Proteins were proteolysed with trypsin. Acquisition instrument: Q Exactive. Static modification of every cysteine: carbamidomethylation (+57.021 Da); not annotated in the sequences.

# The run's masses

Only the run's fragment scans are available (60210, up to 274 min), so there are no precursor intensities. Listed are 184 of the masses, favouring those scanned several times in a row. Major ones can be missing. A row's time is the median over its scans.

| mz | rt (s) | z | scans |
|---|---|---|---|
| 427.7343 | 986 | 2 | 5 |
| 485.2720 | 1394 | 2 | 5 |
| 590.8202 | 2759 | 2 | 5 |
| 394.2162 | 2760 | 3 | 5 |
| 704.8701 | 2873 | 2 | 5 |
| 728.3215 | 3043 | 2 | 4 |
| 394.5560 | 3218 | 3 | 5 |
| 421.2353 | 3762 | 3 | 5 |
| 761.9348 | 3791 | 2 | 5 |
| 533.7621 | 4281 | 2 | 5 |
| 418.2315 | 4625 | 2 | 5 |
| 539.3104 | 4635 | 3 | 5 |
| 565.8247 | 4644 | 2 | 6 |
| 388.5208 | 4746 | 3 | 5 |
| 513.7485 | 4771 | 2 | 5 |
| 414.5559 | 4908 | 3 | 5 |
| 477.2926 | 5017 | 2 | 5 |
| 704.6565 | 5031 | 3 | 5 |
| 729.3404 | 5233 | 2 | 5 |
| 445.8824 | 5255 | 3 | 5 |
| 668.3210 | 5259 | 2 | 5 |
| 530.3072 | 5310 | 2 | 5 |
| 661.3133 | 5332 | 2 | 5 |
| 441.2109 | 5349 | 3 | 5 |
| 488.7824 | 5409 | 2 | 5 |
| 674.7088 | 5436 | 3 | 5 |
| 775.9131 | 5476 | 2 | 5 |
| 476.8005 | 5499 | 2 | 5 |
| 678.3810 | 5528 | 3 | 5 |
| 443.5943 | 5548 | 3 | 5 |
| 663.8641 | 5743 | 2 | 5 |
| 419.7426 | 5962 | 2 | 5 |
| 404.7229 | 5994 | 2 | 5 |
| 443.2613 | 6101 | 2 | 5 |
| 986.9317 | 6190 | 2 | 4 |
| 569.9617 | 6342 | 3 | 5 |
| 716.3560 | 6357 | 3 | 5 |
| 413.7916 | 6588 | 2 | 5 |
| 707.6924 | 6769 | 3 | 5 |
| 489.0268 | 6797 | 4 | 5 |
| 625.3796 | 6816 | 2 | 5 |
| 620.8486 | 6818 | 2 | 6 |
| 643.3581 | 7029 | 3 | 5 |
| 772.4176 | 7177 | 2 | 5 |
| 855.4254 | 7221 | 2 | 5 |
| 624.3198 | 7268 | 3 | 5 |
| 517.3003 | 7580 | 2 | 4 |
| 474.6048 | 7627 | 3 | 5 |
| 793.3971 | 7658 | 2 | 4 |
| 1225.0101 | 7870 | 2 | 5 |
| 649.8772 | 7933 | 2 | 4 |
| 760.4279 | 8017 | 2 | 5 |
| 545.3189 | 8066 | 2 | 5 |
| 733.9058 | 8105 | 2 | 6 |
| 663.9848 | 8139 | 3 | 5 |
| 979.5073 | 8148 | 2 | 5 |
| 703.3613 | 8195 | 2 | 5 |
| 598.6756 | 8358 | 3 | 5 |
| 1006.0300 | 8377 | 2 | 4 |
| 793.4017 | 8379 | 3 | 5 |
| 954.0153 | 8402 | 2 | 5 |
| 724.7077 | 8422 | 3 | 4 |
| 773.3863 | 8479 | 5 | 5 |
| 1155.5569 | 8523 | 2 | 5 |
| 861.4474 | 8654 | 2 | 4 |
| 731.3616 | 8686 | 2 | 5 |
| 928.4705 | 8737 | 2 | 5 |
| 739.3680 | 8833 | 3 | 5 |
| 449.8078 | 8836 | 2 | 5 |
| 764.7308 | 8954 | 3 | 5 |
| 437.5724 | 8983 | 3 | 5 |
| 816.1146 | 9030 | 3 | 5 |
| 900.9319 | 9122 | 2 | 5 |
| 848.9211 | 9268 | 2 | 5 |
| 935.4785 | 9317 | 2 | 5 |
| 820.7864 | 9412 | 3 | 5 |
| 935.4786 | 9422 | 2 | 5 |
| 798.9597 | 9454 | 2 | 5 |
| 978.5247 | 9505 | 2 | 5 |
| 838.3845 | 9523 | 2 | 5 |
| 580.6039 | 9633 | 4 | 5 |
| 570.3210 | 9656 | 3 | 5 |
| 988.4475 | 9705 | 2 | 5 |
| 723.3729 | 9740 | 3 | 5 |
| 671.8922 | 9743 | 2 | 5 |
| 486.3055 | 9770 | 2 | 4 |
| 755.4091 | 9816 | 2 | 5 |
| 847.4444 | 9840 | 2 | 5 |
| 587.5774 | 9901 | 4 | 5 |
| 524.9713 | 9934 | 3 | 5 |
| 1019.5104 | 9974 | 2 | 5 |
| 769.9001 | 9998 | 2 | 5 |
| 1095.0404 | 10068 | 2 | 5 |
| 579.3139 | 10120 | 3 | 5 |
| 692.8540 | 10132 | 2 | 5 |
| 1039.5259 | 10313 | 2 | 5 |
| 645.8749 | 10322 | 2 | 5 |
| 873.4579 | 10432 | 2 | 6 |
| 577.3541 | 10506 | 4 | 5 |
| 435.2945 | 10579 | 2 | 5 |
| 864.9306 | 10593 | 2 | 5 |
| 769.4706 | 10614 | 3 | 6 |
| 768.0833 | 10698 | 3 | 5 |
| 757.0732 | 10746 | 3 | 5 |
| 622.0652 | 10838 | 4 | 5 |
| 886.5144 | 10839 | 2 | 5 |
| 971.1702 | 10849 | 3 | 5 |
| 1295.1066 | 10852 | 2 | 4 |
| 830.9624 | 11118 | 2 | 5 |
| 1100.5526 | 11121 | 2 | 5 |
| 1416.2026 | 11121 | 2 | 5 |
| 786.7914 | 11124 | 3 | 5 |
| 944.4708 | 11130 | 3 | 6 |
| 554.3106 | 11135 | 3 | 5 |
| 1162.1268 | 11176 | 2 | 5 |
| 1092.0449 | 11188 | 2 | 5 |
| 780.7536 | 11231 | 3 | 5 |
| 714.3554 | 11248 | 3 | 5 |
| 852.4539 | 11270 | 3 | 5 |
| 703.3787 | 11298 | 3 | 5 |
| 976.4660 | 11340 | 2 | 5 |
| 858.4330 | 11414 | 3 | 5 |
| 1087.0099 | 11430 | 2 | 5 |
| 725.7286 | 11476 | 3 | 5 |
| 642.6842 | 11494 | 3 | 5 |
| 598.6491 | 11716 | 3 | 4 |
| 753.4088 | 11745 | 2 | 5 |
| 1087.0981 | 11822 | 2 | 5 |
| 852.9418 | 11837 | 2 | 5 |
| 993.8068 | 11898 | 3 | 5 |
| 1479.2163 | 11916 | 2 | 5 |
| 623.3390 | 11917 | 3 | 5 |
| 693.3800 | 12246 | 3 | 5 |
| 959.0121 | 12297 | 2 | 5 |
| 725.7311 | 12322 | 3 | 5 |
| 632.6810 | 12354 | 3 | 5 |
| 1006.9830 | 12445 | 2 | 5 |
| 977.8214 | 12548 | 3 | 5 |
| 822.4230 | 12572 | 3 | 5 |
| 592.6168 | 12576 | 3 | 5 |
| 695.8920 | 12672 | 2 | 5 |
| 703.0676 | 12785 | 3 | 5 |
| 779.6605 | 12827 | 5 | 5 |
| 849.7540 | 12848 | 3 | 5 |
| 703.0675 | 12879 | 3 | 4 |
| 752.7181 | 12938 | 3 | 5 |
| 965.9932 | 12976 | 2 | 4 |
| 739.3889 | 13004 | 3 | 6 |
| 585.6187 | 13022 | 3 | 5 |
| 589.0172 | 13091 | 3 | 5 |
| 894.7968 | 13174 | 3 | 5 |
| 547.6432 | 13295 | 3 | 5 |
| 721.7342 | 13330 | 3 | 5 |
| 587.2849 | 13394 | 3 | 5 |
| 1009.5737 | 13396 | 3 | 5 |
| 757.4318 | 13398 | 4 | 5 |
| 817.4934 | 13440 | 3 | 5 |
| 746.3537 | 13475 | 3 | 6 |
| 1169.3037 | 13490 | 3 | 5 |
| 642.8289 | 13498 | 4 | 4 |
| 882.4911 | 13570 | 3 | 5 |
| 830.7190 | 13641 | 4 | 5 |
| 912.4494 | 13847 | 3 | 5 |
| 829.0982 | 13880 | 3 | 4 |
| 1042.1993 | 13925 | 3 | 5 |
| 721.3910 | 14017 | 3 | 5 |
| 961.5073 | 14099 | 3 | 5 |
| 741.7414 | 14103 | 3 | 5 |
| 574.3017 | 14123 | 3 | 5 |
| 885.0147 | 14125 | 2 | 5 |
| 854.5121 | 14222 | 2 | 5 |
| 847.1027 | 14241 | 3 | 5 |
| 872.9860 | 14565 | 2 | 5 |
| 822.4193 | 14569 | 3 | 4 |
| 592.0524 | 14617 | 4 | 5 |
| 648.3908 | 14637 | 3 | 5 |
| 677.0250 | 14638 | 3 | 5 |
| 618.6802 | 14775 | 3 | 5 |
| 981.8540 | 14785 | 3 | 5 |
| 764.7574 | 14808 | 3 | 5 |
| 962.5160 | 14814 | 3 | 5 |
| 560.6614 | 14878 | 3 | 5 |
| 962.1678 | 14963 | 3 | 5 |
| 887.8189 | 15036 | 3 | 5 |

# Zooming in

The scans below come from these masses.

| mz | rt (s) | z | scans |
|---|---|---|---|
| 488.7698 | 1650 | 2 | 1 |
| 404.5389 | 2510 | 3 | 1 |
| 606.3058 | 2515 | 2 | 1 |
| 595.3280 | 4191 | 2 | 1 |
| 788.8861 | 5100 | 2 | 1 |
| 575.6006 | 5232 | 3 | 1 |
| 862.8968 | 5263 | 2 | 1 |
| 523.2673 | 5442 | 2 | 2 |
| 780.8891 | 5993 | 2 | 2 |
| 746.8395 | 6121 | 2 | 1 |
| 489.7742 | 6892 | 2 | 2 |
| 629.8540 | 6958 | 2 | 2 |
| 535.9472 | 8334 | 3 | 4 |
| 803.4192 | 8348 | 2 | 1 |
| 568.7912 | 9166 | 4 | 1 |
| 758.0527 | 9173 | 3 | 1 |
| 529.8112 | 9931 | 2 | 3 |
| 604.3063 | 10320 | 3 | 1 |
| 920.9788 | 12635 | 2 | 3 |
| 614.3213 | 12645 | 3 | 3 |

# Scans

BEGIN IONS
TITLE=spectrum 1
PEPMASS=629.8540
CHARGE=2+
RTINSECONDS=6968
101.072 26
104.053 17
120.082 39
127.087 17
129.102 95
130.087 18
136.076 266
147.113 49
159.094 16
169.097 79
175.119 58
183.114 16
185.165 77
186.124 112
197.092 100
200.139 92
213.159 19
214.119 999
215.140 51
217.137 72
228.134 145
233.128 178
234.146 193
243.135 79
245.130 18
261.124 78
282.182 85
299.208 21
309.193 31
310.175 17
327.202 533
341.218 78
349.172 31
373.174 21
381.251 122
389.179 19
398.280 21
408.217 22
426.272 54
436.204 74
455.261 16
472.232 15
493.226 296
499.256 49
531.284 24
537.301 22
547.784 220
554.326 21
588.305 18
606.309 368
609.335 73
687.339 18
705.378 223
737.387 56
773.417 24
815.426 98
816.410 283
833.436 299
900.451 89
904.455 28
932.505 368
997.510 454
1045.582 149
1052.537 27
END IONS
Suggested sequence: VNLVQVLGSDSK - almost certain
Peak annotations: 101.072 [immonium Q]; 129.102 [y1-H2O]; 130.087 [y1-NH3]; 147.113 [y1]; 185.165 [internal LV-CO]; 186.124 [a2]; 197.092 [b2-NH3]; 200.139 [internal NL-CO]; 213.159 [internal LV]; 214.119 [b2]; 228.134 [internal NL]; 234.146 [y2]; 299.208 [a3]; 309.193 [b3-H2O]; 310.175 [b3-NH3]; 327.202 [b3]; 341.218 [internal LVQ]; 349.172 [y3]; 373.174 [internal LGSD]; 408.217 [y8-H2O 2+]; 426.272 [b4]; 436.204 [y4]; 455.261 [internal NLVQ]; 493.226 [y5]; 537.301 [b5-NH3]; 554.326 [b5]; 606.309 [y6]; 705.378 [y7]; 815.426 [y8-H2O]; 816.410 [y8-NH3]; 833.436 [y8]; 932.505 [y9]; 1045.582 [y10]

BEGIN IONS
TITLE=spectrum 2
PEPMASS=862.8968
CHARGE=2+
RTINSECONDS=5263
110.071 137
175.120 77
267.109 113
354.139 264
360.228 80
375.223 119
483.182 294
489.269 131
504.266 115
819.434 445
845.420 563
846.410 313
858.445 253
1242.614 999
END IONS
Suggested sequence: DTHEPTGEPETLWGR - highly likely
Peak annotations: 110.071 [immonium H]; 175.120 [y1]; 267.109 [internal HE]; 354.139 [b3]; 483.182 [b4]; 858.445 [y7]; 1242.614 [y11]

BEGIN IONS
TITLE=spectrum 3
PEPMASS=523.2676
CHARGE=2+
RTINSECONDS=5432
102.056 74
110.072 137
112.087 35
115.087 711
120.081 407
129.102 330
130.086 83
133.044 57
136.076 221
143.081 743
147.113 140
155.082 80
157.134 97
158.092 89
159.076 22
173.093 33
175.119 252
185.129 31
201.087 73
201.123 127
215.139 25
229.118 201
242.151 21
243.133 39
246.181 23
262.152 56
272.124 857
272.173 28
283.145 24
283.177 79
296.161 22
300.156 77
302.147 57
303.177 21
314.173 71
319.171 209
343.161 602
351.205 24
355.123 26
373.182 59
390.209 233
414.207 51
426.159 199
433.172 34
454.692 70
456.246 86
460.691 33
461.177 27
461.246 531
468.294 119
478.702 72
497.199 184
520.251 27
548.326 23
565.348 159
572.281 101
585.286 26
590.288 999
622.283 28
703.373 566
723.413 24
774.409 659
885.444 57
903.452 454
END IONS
Suggested sequence: (+42.01)-TQALEQTGR - almost certain
Peak annotations: 102.056 [immonium E]; 112.087 [immonium R-NH3]; 157.134 [internal AL-CO]; 158.092 [y1-NH3]; 159.076 [internal TG]; 175.119 [y1]; 185.129 [internal AL]; 215.139 [internal LE-CO]; 243.133 [internal LE]; 272.124 [b2]; 296.161 [internal ALE-H2O]; 314.173 [internal ALE]; 343.161 [b3]; 456.246 [b4]; 461.246 [y4]; 572.281 [y5-H2O]; 585.286 [b5]; 590.288 [y5]; 703.373 [y6]; 774.409 [y7]; 885.444 [y8-NH3]

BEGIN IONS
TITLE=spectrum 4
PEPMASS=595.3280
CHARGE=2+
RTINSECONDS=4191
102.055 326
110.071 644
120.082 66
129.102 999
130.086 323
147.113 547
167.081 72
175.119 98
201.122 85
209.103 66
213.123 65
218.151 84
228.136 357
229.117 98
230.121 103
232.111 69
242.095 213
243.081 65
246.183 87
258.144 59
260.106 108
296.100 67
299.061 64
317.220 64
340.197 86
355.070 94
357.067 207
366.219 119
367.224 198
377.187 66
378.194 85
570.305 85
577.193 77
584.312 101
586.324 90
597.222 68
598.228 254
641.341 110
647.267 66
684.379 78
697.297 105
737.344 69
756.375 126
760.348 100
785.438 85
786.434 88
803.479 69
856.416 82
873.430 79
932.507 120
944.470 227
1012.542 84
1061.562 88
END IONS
Suggested sequence: KEEEMLLAVK - almost certain
Peak annotations: 102.055 [immonium E]; 129.102 [y1-H2O]; 130.086 [y1-NH3]; 147.113 [y1]; 246.183 [y2]; 258.144 [b2]; 317.220 [y3]; 586.324 [parent-H2O 2+]; 647.267 [b5]; 760.348 [b6]; 786.434 [y7-NH3]; 803.479 [y7]; 856.416 [b7-NH3]; 873.430 [b7]; 932.507 [y8]; 944.470 [b8]; 1061.562 [y9]

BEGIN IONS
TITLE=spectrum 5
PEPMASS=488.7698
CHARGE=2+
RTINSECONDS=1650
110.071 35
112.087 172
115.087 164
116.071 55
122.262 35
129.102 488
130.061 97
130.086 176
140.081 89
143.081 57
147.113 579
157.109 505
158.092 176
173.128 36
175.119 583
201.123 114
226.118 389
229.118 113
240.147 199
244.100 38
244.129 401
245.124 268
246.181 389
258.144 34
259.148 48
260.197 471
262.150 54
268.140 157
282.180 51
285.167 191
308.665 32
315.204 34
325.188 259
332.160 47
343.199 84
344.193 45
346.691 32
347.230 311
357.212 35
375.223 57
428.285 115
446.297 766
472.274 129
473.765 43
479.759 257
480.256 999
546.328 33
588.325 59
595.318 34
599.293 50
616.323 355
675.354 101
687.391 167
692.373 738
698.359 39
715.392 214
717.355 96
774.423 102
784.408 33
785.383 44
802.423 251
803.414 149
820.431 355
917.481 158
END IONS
Suggested sequence: RQPYAVSR - highly likely
Peak annotations: 112.087 [immonium R-NH3]; 157.109 [y1-H2O]; 158.092 [y1-NH3]; 175.119 [y1]; 226.118 [internal QP]; 245.124 [y2-NH3]; 258.144 [internal AVS]; 262.150 [y2]; 268.140 [b2-NH3]; 285.167 [b2]; 308.665 [b5 2+]; 332.160 [internal PYA]; 344.193 [y3-NH3]; 346.691 [y6 2+]; 479.759 [parent-H2O 2+]; 480.256 [parent-NH3 2+]; 588.325 [a5]; 595.318 [y5]; 599.293 [b5-NH3]; 616.323 [b5]; 675.354 [y6-NH3]; 687.391 [a6]; 692.373 [y6]; 698.359 [b6-NH3]; 715.392 [b6]; 774.423 [a7]; 784.408 [b7-H2O]; 785.383 [b7-NH3]; 802.423 [b7]; 803.414 [y7-NH3]; 820.431 [y7]

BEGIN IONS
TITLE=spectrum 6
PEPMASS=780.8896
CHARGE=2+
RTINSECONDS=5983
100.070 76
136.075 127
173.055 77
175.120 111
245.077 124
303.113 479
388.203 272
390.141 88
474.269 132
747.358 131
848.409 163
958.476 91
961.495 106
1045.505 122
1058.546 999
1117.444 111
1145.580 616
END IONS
Suggested sequence: MGNISPLTGTDGEIR - almost certain
Peak annotations: 173.055 [internal DG]; 175.120 [y1]; 303.113 [b3]; 474.269 [y4]; 747.358 [y7]; 848.409 [y8]; 961.495 [y9]; 1058.546 [y10]; 1145.580 [y11]

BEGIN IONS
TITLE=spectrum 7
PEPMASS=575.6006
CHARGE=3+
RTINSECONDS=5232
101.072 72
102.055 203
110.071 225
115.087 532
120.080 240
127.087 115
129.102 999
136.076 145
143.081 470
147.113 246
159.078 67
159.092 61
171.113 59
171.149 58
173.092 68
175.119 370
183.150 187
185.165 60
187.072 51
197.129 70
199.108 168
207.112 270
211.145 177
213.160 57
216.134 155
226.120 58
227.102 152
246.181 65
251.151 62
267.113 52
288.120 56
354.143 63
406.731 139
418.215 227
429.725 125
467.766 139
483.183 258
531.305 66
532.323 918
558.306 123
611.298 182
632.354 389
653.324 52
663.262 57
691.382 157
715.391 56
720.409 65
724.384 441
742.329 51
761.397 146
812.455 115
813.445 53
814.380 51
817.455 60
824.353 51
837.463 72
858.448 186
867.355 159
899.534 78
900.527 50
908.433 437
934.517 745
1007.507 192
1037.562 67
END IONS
The same neutral mass as scan 2, at another charge. Recurring here: scan 2's b3, b4, y1 and y7.
Suggested sequence: DTHEPTGEPETLWGR - almost certain
Peak annotations: 102.055 [immonium E]; 110.071 [immonium H]; 159.092 [immonium W]; 175.119 [y1]; 288.120 [internal TGE]; 354.143 [b3]; 418.215 [y3]; 429.725 [y7 2+]; 483.183 [b4]; 531.305 [y4]; 632.354 [y5]; 663.262 [b6-H2O]; 761.397 [y6]; 858.448 [y7]; 867.355 [b8]

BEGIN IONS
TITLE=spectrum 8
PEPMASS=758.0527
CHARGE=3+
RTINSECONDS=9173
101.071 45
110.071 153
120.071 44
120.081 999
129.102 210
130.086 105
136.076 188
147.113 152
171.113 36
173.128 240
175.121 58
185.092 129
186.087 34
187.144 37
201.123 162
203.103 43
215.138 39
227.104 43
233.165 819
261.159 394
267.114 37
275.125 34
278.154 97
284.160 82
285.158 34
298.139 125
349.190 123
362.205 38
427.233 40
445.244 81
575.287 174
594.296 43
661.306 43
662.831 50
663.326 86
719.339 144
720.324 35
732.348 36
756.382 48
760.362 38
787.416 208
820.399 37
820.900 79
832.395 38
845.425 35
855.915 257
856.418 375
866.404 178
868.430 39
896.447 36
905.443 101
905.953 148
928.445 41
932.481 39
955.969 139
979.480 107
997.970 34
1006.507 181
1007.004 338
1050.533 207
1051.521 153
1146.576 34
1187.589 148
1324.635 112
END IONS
Suggested sequence: unassigned

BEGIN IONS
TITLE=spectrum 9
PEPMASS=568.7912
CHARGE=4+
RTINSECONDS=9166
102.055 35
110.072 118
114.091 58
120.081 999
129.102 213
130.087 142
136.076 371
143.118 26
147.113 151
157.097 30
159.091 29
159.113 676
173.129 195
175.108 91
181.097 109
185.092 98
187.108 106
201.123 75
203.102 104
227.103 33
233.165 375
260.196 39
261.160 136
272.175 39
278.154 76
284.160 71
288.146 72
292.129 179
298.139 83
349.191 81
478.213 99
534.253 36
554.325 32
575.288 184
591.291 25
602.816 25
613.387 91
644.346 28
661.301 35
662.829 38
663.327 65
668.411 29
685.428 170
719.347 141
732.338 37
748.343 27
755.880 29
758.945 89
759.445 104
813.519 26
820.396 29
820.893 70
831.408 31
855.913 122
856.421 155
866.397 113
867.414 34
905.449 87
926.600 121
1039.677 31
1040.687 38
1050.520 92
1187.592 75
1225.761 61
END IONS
Suggested sequence: no confident match

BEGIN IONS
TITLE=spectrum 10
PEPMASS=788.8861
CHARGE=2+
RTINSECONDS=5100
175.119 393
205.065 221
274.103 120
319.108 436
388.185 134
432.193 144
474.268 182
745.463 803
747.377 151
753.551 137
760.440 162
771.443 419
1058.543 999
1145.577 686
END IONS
Relative to scan 6, the neutral mass is about 15.99 Da heavier. Shared peaks include scan 6's y1, y4, y10 and y11. Shifted by that mass: that scan's b3 to 319.108.
Suggested sequence: M(+15.99)GNISPLTGTDGEIR - almost certain
Peak annotations: 175.119 [y1]; 205.065 [b2]; 274.103 [internal GTD]; 319.108 [b3]; 432.193 [b4]; 474.268 [y4]; 1058.543 [y10]; 1145.577 [y11]

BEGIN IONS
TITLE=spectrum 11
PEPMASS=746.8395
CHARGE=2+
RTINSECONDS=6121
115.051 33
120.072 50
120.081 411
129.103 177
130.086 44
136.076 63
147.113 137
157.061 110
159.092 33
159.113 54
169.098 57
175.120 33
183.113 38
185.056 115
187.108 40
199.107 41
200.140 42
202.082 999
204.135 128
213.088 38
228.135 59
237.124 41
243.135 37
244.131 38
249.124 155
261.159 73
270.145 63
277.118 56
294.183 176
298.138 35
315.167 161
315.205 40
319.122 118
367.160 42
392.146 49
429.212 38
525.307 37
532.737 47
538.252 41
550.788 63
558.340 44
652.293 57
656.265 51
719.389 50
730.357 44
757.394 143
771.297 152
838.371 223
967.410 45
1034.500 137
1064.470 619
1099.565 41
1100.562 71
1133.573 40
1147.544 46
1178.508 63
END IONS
Suggested sequence: SNLNPEWNEDFK - almost certain
Peak annotations: 120.081 [immonium F]; 129.103 [y1-H2O]; 130.086 [y1-NH3]; 147.113 [y1]; 159.092 [immonium W]; 185.056 [b2-NH3]; 200.140 [internal NL-CO]; 202.082 [b2]; 228.135 [internal NL]; 294.183 [y2]; 298.138 [b3-NH3]; 315.167 [b3]; 392.146 [internal EDF]; 429.212 [b4]; 532.737 [y8 2+]; 538.252 [y4]; 652.293 [y5]; 656.265 [internal PEWNE]; 771.297 [internal PEWNED]; 838.371 [y6]; 967.410 [y7]; 1064.470 [y8]; 1178.508 [y9]

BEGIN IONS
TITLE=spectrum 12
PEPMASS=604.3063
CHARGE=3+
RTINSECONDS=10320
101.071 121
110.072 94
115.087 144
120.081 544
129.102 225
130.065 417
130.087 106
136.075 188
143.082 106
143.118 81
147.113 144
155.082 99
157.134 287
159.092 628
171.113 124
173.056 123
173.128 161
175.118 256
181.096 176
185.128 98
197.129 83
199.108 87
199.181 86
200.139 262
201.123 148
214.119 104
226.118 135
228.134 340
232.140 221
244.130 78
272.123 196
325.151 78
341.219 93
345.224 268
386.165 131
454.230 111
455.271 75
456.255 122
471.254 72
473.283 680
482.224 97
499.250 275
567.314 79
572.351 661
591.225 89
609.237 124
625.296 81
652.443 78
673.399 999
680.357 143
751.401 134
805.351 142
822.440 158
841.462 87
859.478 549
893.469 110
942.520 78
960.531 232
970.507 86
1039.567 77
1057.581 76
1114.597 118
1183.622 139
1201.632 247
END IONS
Suggested sequence: CEAFTPVLAAAYEQLK - highly likely
Peak annotations: 101.071 [immonium Q]; 120.081 [immonium F]; 129.102 [y1-H2O]; 130.087 [y1-NH3]; 136.075 [immonium Y]; 147.113 [y1]; 591.225 [b5-H2O]; 609.237 [b5]; 680.357 [y5]; 751.401 [y6]; 805.351 [b7]; 822.440 [y7]; 893.469 [y8]

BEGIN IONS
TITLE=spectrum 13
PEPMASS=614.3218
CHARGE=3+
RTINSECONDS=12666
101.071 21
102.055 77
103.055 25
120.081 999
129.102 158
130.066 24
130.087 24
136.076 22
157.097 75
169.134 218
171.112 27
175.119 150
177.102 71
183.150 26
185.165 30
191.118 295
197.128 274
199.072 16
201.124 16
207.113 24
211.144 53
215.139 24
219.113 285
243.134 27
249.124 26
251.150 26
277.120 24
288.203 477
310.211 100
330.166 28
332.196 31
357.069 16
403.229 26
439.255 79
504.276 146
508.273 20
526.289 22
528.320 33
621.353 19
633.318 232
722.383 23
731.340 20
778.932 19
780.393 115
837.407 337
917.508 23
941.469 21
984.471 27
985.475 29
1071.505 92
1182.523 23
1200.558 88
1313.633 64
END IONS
Suggested sequence: AFLPVIESFGFETDLR - almost certain
Peak annotations: 102.055 [immonium E]; 120.081 [immonium F]; 169.134 [internal PV-CO]; 175.119 [y1]; 183.150 [internal LP-CO]; 191.118 [a2]; 197.128 [internal PV]; 211.144 [internal LP]; 215.139 [internal IE-CO]; 219.113 [b2]; 243.134 [internal IE]; 249.124 [internal FE-CO]; 277.120 [internal FE]; 288.203 [y2]; 310.211 [internal LPV]; 330.166 [internal IES]; 332.196 [b3]; 403.229 [y3]; 439.255 [internal PVIE]; 504.276 [y4]; 526.289 [internal PVIES]; 528.320 [b5]; 633.318 [y5]; 780.393 [y6]; 837.407 [y7]; 984.471 [y8]; 985.475 [y8 isotope]; 1071.505 [y9]; 1200.558 [y10]; 1313.633 [y11]

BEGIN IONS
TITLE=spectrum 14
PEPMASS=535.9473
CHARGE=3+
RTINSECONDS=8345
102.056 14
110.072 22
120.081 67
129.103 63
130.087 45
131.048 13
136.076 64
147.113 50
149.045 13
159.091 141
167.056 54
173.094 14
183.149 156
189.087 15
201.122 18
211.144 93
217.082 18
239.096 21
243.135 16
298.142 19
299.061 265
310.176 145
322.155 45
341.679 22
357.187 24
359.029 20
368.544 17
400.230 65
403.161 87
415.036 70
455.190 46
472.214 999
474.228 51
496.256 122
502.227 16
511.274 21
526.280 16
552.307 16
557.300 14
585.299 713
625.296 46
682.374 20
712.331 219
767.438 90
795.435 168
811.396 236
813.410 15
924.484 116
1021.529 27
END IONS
Suggested sequence: RAEDIPLVSEWYK - almost certain
Peak annotations: 102.056 [immonium E]; 129.103 [y1-H2O]; 130.087 [y1-NH3]; 136.076 [immonium Y]; 147.113 [y1]; 159.091 [immonium W]; 183.149 [internal IP-CO]; 189.087 [internal SE-CO]; 211.144 [internal IP]; 217.082 [internal SE]; 310.176 [y2]; 341.679 [b6 2+]; 357.187 [b3]; 403.161 [internal SEW]; 455.190 [b4-NH3]; 472.214 [b4]; 496.256 [y3]; 502.227 [internal VSEW]; 511.274 [y8 2+]; 557.300 [a5]; 585.299 [b5]; 625.296 [y4]; 712.331 [y5]; 767.438 [a7]; 795.435 [b7]; 811.396 [y6]; 924.484 [y7]; 1021.529 [y8]

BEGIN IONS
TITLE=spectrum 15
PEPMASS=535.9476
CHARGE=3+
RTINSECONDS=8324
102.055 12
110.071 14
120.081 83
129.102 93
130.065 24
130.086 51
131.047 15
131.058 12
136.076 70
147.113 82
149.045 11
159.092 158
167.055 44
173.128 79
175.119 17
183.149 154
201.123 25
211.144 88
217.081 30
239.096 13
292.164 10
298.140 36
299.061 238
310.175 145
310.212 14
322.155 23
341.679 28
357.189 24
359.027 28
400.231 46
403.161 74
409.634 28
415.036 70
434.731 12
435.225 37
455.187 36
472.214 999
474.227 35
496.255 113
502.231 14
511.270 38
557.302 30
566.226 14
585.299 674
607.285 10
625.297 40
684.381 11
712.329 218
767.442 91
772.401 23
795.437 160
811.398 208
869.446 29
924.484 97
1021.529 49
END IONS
Same precursor as scan 14 and at about the same time. The peaks in common include that scan's y2, y3, y4, y5, y6, y7, y8 and y8 2+.
Suggested sequence: RAEDIPLVSEWYK - almost certain
Peak annotations: 102.055 [immonium E]; 129.102 [y1-H2O]; 130.086 [y1-NH3]; 136.076 [immonium Y]; 147.113 [y1]; 159.092 [immonium W]; 183.149 [internal IP-CO]; 211.144 [internal IP]; 217.081 [internal SE]; 292.164 [y2-H2O]; 310.175 [y2]; 310.212 [internal PLV]; 341.679 [b6 2+]; 357.189 [b3]; 403.161 [internal SEW]; 455.187 [b4-NH3]; 472.214 [b4]; 496.255 [y3]; 502.231 [internal VSEW]; 511.270 [y8 2+]; 557.302 [a5]; 566.226 [internal SEWY]; 585.299 [b5]; 607.285 [y4-H2O]; 625.297 [y4]; 712.329 [y5]; 767.442 [a7]; 795.437 [b7]; 811.398 [y6]; 924.484 [y7]; 1021.529 [y8]

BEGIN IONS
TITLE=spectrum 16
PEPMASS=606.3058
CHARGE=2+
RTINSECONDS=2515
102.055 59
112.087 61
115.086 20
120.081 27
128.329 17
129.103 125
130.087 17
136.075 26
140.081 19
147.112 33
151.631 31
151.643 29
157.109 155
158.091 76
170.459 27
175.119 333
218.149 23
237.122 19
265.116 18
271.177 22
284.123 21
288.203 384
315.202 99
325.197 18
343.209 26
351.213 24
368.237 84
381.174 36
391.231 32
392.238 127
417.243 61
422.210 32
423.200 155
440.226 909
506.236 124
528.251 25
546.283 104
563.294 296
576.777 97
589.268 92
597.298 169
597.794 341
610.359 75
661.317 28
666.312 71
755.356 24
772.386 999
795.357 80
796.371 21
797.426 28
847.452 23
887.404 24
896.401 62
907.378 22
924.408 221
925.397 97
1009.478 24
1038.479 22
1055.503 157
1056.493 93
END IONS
Suggested sequence: RPADPEEELR - almost certain
Peak annotations: 102.055 [immonium E]; 112.087 [immonium R-NH3]; 157.109 [y1-H2O]; 158.091 [y1-NH3]; 175.119 [y1]; 271.177 [y2-NH3]; 284.123 [internal PAD]; 288.203 [y2]; 325.197 [b3]; 381.174 [internal PADP]; 417.243 [y3]; 422.210 [b4-H2O]; 423.200 [b4-NH3]; 440.226 [b4]; 528.251 [y9 2+]; 546.283 [y4]; 597.298 [parent-H2O 2+]; 597.794 [parent-NH3 2+]; 666.312 [b6]; 755.356 [y6-NH3]; 772.386 [y6]; 795.357 [b7]; 887.404 [y7]; 907.378 [b8-NH3]; 924.408 [b8]; 1038.479 [y9-NH3]; 1055.503 [y9]

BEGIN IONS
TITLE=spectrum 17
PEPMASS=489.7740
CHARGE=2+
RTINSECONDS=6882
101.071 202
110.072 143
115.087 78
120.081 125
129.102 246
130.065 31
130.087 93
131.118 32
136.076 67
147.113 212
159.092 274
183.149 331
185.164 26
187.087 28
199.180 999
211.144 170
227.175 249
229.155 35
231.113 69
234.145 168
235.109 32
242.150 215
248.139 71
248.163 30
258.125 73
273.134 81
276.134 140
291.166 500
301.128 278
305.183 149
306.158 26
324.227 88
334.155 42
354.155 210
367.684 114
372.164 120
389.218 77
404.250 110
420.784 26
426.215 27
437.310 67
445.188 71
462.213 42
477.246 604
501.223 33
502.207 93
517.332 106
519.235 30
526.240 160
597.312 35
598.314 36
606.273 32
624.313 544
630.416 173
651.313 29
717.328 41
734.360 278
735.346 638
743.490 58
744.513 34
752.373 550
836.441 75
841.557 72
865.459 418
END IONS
Suggested sequence: ILQFWGSK - almost certain
Peak annotations: 101.071 [immonium Q]; 120.081 [immonium F]; 129.102 [y1-H2O]; 130.087 [y1-NH3]; 147.113 [y1]; 159.092 [immonium W]; 199.180 [a2]; 227.175 [b2]; 234.145 [y2]; 242.150 [internal LQ]; 248.139 [internal QF-CO]; 276.134 [internal QF]; 291.166 [y3]; 306.158 [internal FW-CO]; 334.155 [internal FW]; 367.684 [y6-H2O 2+]; 389.218 [internal LQF]; 462.213 [internal QFW]; 477.246 [y4]; 519.235 [internal QFWG]; 624.313 [y5]; 734.360 [y6-H2O]; 735.346 [y6-NH3]; 752.373 [y6]; 865.459 [y7]

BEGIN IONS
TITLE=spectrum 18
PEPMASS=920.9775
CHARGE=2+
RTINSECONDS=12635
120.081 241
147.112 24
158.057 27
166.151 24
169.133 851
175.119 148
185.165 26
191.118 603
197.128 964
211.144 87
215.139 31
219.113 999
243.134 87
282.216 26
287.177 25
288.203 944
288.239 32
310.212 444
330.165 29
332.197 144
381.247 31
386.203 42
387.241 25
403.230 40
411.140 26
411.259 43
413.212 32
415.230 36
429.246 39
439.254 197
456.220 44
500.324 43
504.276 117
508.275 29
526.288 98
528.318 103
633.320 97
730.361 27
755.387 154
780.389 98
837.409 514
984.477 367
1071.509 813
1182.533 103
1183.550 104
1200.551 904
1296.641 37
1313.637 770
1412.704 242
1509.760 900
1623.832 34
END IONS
Same neutral mass as scan 13, at another charge. Shared peaks include scan 13's y4, y5, y6, y7, y8, y9, y10 and y11.
Suggested sequence: AFLPVIESFGFETDLR - almost certain
Peak annotations: 120.081 [immonium F]; 169.133 [internal PV-CO]; 175.119 [y1]; 191.118 [a2]; 197.128 [internal PV]; 211.144 [internal LP]; 215.139 [internal IE-CO]; 219.113 [b2]; 243.134 [internal IE]; 288.203 [y2]; 310.212 [internal LPV]; 330.165 [internal IES]; 332.197 [b3]; 386.203 [y3-NH3]; 403.230 [y3]; 429.246 [b4]; 439.254 [internal PVIE]; 500.324 [a5]; 504.276 [y4]; 526.288 [internal PVIES]; 528.318 [b5]; 633.320 [y5]; 755.387 [y13 2+]; 780.389 [y6]; 837.409 [y7]; 984.477 [y8]; 1071.509 [y9]; 1182.533 [y10-H2O]; 1200.551 [y10]; 1313.637 [y11]; 1412.704 [y12]; 1509.760 [y13]

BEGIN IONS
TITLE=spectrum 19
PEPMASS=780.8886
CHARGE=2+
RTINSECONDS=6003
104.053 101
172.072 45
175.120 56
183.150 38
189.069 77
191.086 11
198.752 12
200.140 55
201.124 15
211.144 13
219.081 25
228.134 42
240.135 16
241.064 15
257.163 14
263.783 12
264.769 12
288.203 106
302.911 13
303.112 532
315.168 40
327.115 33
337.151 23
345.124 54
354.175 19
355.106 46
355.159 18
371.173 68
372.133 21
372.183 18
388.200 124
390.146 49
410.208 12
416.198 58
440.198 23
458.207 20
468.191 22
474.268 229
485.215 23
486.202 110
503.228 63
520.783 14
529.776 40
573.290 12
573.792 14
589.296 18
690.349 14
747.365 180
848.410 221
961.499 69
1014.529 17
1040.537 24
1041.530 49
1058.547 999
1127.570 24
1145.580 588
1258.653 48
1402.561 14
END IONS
Same precursor as scan 6 and at about the same time. Shared peaks include that scan's b3, y1, y4, y7, y8, y9, y10 and y11.
Suggested sequence: MGNISPLTGTDGEIR - almost certain
Peak annotations: 104.053 [immonium M]; 172.072 [internal GN]; 175.120 [y1]; 183.150 [internal PL-CO]; 189.069 [b2]; 200.140 [internal NI-CO]; 201.124 [internal IS]; 211.144 [internal PL]; 228.134 [internal NI]; 288.203 [y2]; 303.112 [b3]; 315.168 [internal NIS]; 388.200 [a4]; 416.198 [b4]; 474.268 [y4]; 485.215 [b5-H2O]; 486.202 [b5-NH3]; 503.228 [b5]; 529.776 [y10 2+]; 573.290 [y11 2+]; 573.792 [y11 2+ isotope]; 589.296 [y5]; 690.349 [y6]; 747.365 [y7]; 848.410 [y8]; 961.499 [y9]; 1040.537 [y10-H2O]; 1041.530 [y10-NH3]; 1058.547 [y10]; 1127.570 [y11-H2O]; 1145.580 [y11]; 1258.653 [y12]

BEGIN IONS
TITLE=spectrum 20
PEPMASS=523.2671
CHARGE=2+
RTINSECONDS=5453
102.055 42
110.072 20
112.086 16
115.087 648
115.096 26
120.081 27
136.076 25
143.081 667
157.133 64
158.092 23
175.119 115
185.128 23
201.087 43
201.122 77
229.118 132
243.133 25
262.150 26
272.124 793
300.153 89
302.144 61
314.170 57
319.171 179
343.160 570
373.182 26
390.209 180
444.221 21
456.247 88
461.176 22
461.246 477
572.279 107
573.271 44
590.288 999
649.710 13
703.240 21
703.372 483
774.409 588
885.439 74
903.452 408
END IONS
The same precursor as scan 3 and at about the same time. Shared peaks include scan 3's b2, b3, b4, y1, y4, y5, y6 and y7.
Suggested sequence: (+42.01)-TQALEQTGR - almost certain
Peak annotations: 102.055 [immonium E]; 112.086 [immonium R-NH3]; 157.133 [internal AL-CO]; 158.092 [y1-NH3]; 175.119 [y1]; 185.128 [internal AL]; 243.133 [internal LE]; 272.124 [b2]; 314.170 [internal ALE]; 343.160 [b3]; 444.221 [y4-NH3]; 456.247 [b4]; 461.246 [y4]; 572.279 [y5-H2O]; 590.288 [y5]; 703.372 [y6]; 774.409 [y7]; 885.439 [y8-NH3]

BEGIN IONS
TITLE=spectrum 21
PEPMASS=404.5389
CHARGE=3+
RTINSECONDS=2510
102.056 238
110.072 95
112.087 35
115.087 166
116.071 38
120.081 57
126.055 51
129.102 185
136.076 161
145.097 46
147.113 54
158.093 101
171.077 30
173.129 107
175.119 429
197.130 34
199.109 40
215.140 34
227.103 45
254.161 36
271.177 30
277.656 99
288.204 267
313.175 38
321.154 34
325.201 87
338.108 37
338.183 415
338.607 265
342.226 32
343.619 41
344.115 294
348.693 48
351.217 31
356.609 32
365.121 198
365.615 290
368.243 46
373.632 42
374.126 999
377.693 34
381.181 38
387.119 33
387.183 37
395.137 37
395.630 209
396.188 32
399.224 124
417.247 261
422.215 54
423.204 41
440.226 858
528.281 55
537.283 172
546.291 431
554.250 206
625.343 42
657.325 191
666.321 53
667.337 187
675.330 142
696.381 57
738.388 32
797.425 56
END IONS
The same neutral mass as scan 16, at another charge and at about the same time. Shared peaks include that scan's b3, b4, b6, y1, y2, y3 and y4.
Suggested sequence: RPADPEEELR - almost certain
Peak annotations: 102.056 [immonium E]; 112.087 [immonium R-NH3]; 158.093 [y1-NH3]; 175.119 [y1]; 254.161 [b2]; 271.177 [y2-NH3]; 288.204 [y2]; 325.201 [b3]; 377.693 [y6-H2O 2+]; 381.181 [internal PADP]; 417.247 [y3]; 422.215 [b4-H2O]; 423.204 [b4-NH3]; 440.226 [b4]; 528.281 [y4-H2O]; 537.283 [b5]; 546.291 [y4]; 657.325 [y5-H2O]; 666.321 [b6]; 675.330 [y5]

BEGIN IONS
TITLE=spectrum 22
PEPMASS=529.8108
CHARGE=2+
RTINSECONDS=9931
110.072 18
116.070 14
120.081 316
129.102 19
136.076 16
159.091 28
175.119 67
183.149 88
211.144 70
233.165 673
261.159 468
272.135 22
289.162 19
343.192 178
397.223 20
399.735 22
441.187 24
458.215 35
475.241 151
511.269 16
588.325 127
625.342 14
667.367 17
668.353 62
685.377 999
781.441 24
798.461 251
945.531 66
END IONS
Suggested sequence: LFLPLWNR - almost certain
Peak annotations: 120.081 [immonium F]; 159.091 [immonium W]; 175.119 [y1]; 183.149 [internal LP-CO]; 211.144 [internal LP]; 233.165 [a2]; 261.159 [b2]; 272.135 [y2-NH3]; 289.162 [y2]; 343.192 [y5 2+]; 397.223 [internal PLW]; 399.735 [y6 2+]; 458.215 [y3-NH3]; 475.241 [y3]; 511.269 [internal PLWN]; 588.325 [y4]; 668.353 [y5-NH3]; 685.377 [y5]; 781.441 [y6-NH3]; 798.461 [y6]; 945.531 [y7]

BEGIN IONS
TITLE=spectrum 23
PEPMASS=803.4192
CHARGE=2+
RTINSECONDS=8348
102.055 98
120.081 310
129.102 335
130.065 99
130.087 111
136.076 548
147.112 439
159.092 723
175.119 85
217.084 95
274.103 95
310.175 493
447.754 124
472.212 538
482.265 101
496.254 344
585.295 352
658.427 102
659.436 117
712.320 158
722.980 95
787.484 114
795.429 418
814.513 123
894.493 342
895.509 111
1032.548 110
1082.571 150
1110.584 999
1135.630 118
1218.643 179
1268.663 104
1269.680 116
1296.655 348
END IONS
Same neutral mass as scan 15, in a different charge state and at about the same time. Shared peaks include that scan's b4, b5, b7, y1, y2, y3 and y5.
Suggested sequence: RAEDIPLVSEWYK - almost certain
Peak annotations: 102.055 [immonium E]; 129.102 [y1-H2O]; 130.087 [y1-NH3]; 136.076 [immonium Y]; 147.112 [y1]; 159.092 [immonium W]; 310.175 [y2]; 447.754 [b8 2+]; 472.212 [b4]; 482.265 [b9-H2O 2+]; 496.254 [y3]; 585.295 [b5]; 712.320 [y5]; 795.429 [b7]; 894.493 [b8]; 1110.584 [b10]; 1268.663 [a11]; 1296.655 [b11]

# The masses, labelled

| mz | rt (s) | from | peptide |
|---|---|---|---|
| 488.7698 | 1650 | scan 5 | RQPYAVSR |
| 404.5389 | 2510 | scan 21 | RPADPEEELR |
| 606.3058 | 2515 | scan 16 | RPADPEEELR |
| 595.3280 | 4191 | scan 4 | KEEEMLLAVK |
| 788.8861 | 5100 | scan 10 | M(+15.99)GNISPLTGTDGEIR |
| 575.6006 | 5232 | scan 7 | DTHEPTGEPETLWGR |
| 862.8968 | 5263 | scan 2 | DTHEPTGEPETLWGR |
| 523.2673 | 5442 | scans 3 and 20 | (+42.01)-TQALEQTGR |
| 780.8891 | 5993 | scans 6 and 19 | MGNISPLTGTDGEIR |
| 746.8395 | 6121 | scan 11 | SNLNPEWNEDFK |
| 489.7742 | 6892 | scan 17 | ILQFWGSK |
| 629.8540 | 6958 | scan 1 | VNLVQVLGSDSK |
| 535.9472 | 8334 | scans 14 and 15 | RAEDIPLVSEWYK |
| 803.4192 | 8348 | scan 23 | RAEDIPLVSEWYK |
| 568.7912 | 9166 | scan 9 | no label |
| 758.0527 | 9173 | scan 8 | no label |
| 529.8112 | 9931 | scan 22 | LFLPLWNR |
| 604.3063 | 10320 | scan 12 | CEAFTPVLAAAYEQLK |
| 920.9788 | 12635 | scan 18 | AFLPVIESFGFETDLR |
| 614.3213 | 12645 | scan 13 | AFLPVIESFGFETDLR |